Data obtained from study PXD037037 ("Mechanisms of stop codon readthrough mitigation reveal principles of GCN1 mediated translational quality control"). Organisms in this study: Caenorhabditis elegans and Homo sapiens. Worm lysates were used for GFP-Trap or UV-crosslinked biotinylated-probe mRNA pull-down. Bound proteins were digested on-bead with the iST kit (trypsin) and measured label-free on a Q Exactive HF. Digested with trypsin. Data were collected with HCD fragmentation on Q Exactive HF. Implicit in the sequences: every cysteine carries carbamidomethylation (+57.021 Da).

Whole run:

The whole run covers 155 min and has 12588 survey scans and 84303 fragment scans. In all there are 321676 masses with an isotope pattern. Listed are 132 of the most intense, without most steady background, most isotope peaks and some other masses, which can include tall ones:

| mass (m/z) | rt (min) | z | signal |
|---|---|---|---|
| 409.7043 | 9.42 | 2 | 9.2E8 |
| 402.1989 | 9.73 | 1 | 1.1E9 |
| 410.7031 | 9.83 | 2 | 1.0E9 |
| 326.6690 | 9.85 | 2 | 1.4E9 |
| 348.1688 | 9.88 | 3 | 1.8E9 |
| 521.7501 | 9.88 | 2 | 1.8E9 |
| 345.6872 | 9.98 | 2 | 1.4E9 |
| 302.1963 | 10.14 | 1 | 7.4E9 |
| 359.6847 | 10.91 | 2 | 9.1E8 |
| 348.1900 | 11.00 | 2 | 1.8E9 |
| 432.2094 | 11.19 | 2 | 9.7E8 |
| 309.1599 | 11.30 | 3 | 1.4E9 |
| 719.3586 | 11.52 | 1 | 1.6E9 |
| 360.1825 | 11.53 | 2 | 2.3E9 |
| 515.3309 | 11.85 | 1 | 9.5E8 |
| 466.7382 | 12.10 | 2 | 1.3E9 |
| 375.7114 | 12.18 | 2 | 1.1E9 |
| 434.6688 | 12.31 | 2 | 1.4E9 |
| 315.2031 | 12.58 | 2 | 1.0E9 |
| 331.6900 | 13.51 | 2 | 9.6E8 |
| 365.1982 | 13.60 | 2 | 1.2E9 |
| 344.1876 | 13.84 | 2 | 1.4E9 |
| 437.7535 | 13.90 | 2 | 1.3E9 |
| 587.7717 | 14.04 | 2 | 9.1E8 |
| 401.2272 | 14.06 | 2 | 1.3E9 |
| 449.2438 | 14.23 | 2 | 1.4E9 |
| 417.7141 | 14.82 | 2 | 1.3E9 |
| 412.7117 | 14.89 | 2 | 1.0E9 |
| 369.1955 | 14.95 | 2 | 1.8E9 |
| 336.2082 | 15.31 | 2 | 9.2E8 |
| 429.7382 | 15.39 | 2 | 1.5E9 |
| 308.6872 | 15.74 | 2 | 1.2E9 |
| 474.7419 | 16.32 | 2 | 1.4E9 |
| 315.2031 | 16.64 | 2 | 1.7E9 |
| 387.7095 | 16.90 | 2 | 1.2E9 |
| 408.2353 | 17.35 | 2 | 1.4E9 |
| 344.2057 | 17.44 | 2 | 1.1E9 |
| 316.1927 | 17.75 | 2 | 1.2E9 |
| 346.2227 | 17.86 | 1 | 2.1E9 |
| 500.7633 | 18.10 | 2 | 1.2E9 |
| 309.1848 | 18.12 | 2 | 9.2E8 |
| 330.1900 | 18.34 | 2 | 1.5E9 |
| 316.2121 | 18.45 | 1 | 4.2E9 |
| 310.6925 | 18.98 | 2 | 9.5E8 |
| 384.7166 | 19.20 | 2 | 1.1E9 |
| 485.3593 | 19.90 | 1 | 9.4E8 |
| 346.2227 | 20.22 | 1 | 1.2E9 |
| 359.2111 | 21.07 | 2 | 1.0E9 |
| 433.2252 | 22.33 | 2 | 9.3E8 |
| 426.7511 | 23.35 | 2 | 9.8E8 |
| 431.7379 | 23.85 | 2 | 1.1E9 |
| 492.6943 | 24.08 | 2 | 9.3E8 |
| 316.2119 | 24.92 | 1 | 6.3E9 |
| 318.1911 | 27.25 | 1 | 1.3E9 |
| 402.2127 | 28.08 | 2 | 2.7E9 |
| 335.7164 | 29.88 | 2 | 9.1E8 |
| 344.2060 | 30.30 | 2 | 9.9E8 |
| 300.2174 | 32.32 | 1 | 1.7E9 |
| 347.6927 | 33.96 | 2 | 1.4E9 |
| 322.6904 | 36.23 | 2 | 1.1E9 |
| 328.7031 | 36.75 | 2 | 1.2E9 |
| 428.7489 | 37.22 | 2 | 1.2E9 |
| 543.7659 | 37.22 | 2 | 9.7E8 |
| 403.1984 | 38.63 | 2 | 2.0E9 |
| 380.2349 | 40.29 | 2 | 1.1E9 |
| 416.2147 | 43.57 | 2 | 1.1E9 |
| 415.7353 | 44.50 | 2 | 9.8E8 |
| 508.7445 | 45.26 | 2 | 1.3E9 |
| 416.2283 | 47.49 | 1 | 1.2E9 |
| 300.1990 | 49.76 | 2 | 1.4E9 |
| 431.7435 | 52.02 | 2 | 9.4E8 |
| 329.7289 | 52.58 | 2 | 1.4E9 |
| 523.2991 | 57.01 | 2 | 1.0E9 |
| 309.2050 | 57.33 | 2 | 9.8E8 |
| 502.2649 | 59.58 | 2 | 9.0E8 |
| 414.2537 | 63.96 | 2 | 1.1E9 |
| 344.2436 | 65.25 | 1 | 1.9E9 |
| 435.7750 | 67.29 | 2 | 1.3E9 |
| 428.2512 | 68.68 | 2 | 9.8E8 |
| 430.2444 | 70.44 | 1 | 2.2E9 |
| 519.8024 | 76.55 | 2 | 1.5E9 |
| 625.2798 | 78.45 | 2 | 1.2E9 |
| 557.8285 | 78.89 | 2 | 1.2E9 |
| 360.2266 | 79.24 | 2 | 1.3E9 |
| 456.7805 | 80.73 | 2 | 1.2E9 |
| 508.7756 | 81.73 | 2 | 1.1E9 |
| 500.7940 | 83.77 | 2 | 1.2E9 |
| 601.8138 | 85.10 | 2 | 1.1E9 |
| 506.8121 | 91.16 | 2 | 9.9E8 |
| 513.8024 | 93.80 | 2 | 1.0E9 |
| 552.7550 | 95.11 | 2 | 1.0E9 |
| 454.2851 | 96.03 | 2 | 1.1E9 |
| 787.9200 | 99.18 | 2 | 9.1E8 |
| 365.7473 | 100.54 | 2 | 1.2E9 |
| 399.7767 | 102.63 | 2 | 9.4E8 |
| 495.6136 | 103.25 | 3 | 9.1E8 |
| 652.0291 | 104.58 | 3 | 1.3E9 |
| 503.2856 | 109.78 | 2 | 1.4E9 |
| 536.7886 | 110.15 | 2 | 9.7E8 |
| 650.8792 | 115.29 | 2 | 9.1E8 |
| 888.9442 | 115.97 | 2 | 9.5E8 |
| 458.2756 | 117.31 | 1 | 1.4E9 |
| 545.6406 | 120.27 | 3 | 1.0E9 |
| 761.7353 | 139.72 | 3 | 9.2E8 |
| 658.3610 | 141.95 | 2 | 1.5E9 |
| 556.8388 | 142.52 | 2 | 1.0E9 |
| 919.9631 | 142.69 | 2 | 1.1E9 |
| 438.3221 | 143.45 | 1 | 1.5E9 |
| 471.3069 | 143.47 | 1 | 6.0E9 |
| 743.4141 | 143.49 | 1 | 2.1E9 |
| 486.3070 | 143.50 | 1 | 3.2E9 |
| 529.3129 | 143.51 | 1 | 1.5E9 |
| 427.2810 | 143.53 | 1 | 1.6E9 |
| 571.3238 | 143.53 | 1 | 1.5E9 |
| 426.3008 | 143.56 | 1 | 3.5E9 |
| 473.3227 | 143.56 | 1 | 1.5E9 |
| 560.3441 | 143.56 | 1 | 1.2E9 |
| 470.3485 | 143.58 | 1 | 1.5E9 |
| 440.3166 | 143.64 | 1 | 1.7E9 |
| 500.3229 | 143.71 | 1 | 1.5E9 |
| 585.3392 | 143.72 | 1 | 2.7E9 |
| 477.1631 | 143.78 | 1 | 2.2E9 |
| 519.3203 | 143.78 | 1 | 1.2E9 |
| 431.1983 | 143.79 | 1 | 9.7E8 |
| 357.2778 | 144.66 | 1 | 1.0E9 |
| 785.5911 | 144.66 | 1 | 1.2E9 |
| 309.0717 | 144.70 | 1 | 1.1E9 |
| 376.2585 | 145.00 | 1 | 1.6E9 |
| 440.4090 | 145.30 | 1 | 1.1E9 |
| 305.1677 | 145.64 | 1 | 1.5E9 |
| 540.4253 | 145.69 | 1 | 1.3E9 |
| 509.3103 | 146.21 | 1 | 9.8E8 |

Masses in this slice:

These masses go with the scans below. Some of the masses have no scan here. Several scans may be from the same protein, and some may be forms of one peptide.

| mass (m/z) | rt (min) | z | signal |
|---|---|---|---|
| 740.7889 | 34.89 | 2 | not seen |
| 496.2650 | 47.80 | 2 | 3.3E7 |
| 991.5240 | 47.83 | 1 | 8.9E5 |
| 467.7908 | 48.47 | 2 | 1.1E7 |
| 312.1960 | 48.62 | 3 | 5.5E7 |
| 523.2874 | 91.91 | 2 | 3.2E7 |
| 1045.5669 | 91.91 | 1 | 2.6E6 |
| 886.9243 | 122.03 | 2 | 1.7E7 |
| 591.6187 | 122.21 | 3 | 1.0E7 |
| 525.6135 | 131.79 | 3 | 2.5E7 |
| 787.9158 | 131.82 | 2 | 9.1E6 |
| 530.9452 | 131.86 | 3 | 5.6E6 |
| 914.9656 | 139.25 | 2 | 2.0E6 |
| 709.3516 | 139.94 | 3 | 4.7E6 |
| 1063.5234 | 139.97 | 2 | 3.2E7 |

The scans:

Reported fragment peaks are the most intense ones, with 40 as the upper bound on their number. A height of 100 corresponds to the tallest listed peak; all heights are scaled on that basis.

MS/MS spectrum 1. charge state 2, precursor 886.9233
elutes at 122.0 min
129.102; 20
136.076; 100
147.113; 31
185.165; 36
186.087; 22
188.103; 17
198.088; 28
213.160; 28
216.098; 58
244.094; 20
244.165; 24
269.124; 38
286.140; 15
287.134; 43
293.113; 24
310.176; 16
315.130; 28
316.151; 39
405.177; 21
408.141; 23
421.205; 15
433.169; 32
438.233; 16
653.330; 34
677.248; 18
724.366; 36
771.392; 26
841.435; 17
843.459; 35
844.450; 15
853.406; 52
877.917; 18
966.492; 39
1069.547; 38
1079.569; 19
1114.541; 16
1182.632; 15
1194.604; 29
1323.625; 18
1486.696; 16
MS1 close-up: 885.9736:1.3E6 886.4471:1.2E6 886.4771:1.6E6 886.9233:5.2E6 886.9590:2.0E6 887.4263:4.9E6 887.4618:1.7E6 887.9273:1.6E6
Best candidate: QSAYEDLIEASQQYK - 0.99
Ions assigned: 129.102 y1-H2O; 136.076 Imm-Y; 147.113 y1; 188.103 a2; 198.088 b2-H2O; 216.098 b2; 269.124 b3-H2O; 287.134 b3; 293.113 internal YE; 310.176 y2; 408.141 internal YED; 421.205 y3-NH3; 433.169 b4-NH3; 438.233 y3; 653.330 y5; 677.248 b6-NH3; 724.366 y6; 853.406 y7; 877.917 precursor-H2O^2; 966.492 y8; 1079.569 y9; 1194.604 y10; 1323.625 y11; 1486.696 y12

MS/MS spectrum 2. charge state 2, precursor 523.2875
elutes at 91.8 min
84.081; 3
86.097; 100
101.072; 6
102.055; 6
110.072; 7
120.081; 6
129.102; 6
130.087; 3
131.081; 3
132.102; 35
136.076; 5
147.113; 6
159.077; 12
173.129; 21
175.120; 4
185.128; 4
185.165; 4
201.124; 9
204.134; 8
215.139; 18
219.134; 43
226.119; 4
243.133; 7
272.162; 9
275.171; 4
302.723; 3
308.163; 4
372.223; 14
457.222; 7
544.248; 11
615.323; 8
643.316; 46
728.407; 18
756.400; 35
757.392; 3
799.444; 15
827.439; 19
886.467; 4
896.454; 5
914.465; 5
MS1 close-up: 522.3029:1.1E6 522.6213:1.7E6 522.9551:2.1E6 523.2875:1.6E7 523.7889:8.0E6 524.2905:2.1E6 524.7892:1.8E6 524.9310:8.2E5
Best candidate: NRADSVLASI - 0.99
Ions assigned: 86.097 Imm-L/I; 131.081 internal AS-CO; 132.102 y1; 159.077 internal AS; 185.128 internal LA; 201.124 y2-H2O; 219.134 y2; 272.162 y3-H2O; 544.248 b5; 615.323 a6; 643.316 b6; 728.407 a7; 756.400 b7; 799.444 a8; 827.439 b8; 896.454 b9-H2O; 914.465 b9

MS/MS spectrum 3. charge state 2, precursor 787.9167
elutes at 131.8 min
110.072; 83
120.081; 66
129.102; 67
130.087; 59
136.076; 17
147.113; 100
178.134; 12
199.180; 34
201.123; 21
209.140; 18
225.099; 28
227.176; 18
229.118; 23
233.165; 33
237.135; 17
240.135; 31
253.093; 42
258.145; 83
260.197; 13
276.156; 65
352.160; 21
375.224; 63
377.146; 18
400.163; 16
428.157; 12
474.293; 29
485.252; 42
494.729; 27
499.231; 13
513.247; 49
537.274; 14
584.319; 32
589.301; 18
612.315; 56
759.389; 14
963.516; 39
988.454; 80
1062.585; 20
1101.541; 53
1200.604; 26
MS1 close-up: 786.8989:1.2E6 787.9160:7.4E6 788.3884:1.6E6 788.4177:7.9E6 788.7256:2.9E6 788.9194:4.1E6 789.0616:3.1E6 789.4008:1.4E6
Best candidate: LFDHVFNDIVVEK - 0.99
Ions assigned: 110.072 Imm-H; 120.081 Imm-F; 129.102 y1-H2O; 130.087 y1-NH3; 147.113 y1; 201.123 internal DI-CO; 209.140 internal HV-CO; 225.099 internal DH-CO; 229.118 internal DI; 233.165 a2; 237.135 internal HV; 253.093 internal DH; 258.145 y2-H2O; 276.156 y2; 352.160 internal DHV; 375.224 y3; 377.146 internal FND; 400.163 internal FDH; 474.293 y4; 485.252 a4; 494.729 b8^2; 499.231 internal FDHV; 513.247 b4; 584.319 a5; 612.315 b5; 759.389 b6; 963.516 y8; 988.454 b8; 1062.585 y9; 1101.541 b9; 1200.604 b10

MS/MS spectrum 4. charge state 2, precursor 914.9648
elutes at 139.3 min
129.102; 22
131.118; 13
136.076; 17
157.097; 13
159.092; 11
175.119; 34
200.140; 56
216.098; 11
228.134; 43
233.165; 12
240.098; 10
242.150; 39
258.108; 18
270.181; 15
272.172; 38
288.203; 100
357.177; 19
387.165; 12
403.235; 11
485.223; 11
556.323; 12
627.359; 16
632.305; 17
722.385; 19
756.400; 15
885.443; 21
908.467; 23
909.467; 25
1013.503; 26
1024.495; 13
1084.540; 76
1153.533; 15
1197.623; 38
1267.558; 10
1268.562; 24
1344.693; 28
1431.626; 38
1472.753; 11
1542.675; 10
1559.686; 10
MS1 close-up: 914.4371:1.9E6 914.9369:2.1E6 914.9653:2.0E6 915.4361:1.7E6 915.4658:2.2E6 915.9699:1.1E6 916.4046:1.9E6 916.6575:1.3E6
Best candidate: NIEQFIAQEEAANVPR - 0.99
Ions assigned: 175.119 y1; 200.140 a2; 228.134 b2; 240.098 internal EQ-H2O; 258.108 internal EQ; 272.172 y2; 357.177 b3; 556.323 y5; 627.359 y6; 632.305 b5; 756.400 y7; 885.443 y8; 1013.503 y9; 1084.540 y10; 1197.623 y11; 1344.693 y12; 1472.753 y13

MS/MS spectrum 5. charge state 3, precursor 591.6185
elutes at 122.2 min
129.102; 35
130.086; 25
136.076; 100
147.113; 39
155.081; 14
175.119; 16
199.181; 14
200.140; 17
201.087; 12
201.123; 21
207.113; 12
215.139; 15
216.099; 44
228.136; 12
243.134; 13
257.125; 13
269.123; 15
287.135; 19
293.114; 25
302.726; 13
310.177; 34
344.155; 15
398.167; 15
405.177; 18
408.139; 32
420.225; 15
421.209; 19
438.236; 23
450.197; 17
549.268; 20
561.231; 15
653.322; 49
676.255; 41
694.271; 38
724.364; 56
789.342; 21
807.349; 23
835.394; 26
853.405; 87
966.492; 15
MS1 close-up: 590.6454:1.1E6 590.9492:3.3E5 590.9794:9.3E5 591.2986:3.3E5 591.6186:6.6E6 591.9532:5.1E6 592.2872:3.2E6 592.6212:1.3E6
Same neutral mass as scan 1, at another charge and at about the same time. Shared peaks include scan 1's b3, y1, y2, y3, y5, y6, y7 and y8.
Best candidate: QSAYEDLIEASQQYK - 0.99
Ions assigned: 129.102 y1-H2O; 130.086 y1-NH3; 136.076 Imm-Y; 147.113 y1; 201.087 internal EA; 215.139 internal IE-CO; 216.099 b2; 243.134 internal IE; 257.125 internal QQ; 269.123 b3-H2O; 287.135 b3; 293.114 internal YE; 310.177 y2; 344.155 internal SQQ; 408.139 internal YED; 420.225 y3-H2O; 421.209 y3-NH3; 438.236 y3; 450.197 b4; 549.268 y4-NH3; 561.231 b5-H2O; 653.322 y5; 676.255 b6-H2O; 694.271 b6; 724.364 y6; 789.342 b7-H2O; 807.349 b7; 835.394 y7-H2O; 853.405 y7; 966.492 y8

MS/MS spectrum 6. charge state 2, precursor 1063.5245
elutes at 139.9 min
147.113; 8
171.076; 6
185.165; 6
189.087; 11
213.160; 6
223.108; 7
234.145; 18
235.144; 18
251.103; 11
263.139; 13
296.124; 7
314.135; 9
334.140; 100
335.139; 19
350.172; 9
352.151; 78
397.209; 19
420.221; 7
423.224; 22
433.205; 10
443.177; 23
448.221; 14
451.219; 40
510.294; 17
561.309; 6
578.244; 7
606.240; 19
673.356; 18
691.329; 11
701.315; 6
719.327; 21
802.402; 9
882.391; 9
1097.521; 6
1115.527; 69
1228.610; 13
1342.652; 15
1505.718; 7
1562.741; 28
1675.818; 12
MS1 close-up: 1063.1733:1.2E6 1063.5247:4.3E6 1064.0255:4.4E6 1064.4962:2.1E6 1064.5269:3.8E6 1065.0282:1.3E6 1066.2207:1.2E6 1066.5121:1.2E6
Best candidate: TSYVIGYNLPSEEYLYSK - 0.99
Ions assigned: 147.113 y1; 171.076 b2-H2O; 185.165 internal VI-CO; 189.087 b2; 213.160 internal VI; 223.108 internal SY-CO; 234.145 y2; 235.144 internal YV-CO; 251.103 internal SY; 263.139 internal YV; 296.124 internal PSE-H2O; 314.135 internal PSE; 334.140 b3-H2O; 350.172 internal SYV; 352.151 b3; 397.209 y3; 423.224 a4; 433.205 b4-H2O; 443.177 internal PSEE; 448.221 internal IGYN; 451.219 b4; 510.294 y4; 606.240 internal PSEEY; 673.356 y5; 719.327 internal PSEEYL; 802.402 y6; 1097.521 y9-H2O; 1115.527 y9; 1228.610 y10; 1342.652 y11; 1505.718 y12; 1562.741 y13; 1675.818 y14

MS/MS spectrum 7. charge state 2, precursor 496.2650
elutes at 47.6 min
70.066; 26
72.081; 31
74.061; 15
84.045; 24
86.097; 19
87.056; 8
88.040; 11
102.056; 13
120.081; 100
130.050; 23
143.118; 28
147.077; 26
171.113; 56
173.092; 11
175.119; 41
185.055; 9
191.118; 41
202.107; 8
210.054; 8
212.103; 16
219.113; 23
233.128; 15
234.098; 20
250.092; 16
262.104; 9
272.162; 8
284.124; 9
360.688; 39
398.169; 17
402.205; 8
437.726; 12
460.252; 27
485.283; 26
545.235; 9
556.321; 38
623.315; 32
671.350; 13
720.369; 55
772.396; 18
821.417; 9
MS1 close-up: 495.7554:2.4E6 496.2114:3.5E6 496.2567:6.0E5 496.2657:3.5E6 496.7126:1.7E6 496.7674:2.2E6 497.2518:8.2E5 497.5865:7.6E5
Best candidate: VATPYAVDR - 0.99
Ions assigned: 70.066 Imm-P; 72.081 Imm-V; 74.061 Imm-T; 88.040 Imm-D; 143.118 a2; 171.113 b2; 173.092 internal AT; 175.119 y1; 272.162 b3; 360.688 y6^2; 402.205 y7-H2O^2; 437.726 y8-H2O^2; 460.252 y4; 623.315 y5; 720.369 y6; 821.417 y7

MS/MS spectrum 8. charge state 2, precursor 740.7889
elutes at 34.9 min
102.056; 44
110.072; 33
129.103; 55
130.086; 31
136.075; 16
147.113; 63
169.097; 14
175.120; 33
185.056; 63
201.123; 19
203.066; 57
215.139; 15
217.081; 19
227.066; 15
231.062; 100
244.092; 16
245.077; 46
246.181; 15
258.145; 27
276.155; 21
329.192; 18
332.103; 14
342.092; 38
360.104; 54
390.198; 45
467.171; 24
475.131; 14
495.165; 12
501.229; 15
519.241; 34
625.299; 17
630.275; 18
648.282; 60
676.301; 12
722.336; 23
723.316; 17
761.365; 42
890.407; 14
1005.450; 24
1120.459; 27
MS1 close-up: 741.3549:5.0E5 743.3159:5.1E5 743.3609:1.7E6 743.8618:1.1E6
Best candidate: DDEDDEIEENEK via the M+1 peak - 0.99
Ions assigned: 102.056 Imm-E; 129.103 y1-H2O; 130.086 y1-NH3; 147.113 y1; 203.066 a2; 217.081 internal DE-CO; 227.066 internal DE-H2O; 231.062 b2; 244.092 internal EN; 245.077 internal DE; 258.145 y2-H2O; 276.155 y2; 342.092 b3-H2O; 360.104 b3; 390.198 y3; 475.131 b4; 501.229 y4-H2O; 519.241 y4; 630.275 y5-H2O; 648.282 y5; 761.365 y6; 890.407 y7; 1120.459 y9

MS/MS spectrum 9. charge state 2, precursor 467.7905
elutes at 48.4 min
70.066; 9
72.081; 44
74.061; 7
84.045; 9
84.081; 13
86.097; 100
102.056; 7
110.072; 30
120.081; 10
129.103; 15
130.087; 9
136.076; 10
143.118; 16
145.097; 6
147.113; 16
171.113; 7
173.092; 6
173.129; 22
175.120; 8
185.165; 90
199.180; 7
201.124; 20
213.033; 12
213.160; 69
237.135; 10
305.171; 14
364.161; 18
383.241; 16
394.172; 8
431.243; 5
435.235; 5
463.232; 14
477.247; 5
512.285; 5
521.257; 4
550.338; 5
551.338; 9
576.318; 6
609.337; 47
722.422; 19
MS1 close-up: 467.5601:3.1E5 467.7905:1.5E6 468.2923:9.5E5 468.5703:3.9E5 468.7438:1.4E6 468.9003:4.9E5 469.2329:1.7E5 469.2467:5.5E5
Best candidate: VLLPEHVK - 0.99
Ions assigned: 70.066 Imm-P; 72.081 Imm-V; 84.045 Imm-E-H2O; 84.081 Imm-K-NH3; 86.097 Imm-L/I; 102.056 Imm-E; 110.072 Imm-H; 129.103 y1-H2O; 130.087 y1-NH3; 147.113 y1; 185.165 a2; 213.160 b2; 237.135 internal HV; 305.171 y5^2; 364.161 internal PEH; 383.241 y3; 463.232 internal PEHV; 477.247 internal LPEH; 512.285 y4; 609.337 y5; 722.422 y6

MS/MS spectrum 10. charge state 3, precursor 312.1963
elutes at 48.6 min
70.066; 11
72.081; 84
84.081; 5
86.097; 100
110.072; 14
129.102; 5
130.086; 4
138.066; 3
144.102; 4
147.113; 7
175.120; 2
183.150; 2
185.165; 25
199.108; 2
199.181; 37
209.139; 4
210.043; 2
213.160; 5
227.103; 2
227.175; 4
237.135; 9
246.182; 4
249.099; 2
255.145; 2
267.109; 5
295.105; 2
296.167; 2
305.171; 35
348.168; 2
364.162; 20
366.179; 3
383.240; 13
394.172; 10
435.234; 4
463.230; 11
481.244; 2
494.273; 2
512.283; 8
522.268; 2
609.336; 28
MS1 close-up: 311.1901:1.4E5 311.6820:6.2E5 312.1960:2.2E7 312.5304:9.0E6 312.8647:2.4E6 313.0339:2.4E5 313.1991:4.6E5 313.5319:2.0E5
Same neutral mass as scan 9, at another charge and at about the same time. Shared peaks include scan 9's b2, y1, y3, y4, y5 and y5^2.
Best candidate: VLLPEHVK - 0.99
Ions assigned: 70.066 Imm-P; 72.081 Imm-V; 84.081 Imm-K-NH3; 86.097 Imm-L/I; 110.072 Imm-H; 129.102 y1-H2O; 130.086 y1-NH3; 147.113 y1; 185.165 a2; 199.108 internal PE-CO; 199.181 internal LL-CO; 209.139 internal HV-CO; 213.160 b2; 227.103 internal PE; 227.175 internal LL; 237.135 internal HV; 246.182 y2; 249.099 internal EH-H2O; 267.109 internal EH; 296.167 y5-H2O^2; 305.171 y5^2; 348.168 internal EHV-H2O; 364.162 internal PEH; 366.179 internal EHV; 383.240 y3; 463.230 internal PEHV; 494.273 y4-H2O; 512.283 y4; 609.336 y5

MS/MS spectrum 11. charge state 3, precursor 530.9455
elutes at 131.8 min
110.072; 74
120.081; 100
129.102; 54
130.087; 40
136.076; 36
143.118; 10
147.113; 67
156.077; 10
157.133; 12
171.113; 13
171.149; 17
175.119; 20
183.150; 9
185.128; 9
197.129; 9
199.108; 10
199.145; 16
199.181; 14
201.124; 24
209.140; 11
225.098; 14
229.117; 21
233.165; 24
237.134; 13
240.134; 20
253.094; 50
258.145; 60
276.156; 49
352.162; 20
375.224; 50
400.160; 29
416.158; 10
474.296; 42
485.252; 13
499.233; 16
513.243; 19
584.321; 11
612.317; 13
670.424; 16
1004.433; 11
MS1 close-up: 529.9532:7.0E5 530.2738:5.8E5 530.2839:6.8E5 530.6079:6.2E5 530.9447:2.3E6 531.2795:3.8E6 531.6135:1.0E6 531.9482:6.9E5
Best candidate: unidentified

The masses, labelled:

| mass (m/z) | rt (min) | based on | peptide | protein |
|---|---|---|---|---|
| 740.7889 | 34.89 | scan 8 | DDEDDEIEENEK via the M+1 peak | sin-3 |
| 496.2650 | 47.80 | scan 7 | VATPYAVDR | ribo-1 |
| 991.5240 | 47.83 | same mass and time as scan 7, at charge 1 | VATPYAVDR | ribo-1 |
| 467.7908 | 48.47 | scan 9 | VLLPEHVK | ribo-1 |
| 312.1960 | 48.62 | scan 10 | VLLPEHVK | ribo-1 |
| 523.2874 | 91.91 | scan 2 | NRADSVLASI | ribo-1 |
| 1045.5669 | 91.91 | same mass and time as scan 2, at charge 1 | NRADSVLASI | ribo-1 |
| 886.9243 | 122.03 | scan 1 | QSAYEDLIEASQQYK | ribo-1 |
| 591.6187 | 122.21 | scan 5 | QSAYEDLIEASQQYK | ribo-1 |
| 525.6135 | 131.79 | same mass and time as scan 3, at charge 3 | LFDHVFNDIVVEK | ribo-1 |
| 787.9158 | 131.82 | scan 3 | LFDHVFNDIVVEK | ribo-1 |
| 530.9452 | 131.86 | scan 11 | unassigned | - |
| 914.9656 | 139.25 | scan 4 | NIEQFIAQEEAANVPR | sin-3 |
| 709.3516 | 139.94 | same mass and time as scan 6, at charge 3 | TSYVIGYNLPSEEYLYSK | ribo-1 |
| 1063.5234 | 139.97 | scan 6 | TSYVIGYNLPSEEYLYSK | ribo-1 |

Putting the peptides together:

- Scans 1, 2, 3, 5, 6, 7, 9 and 10: 6 peptides of Dolichyl-diphosphooligosaccharide--protein glycosyltransferase subunit 1 (ribo-1, Q9GZH4). These scans cover residues 311-328, 338-350, 355-362, 366-374, 473-487 and 577-586 of its 586 residues.
- Scans 4 and 8: 2 peptides of Paired amphipathic helix protein sin-3 (sin-3, A5JYW9). These scans cover residues 158-173 and 529-540 of its 1507 residues.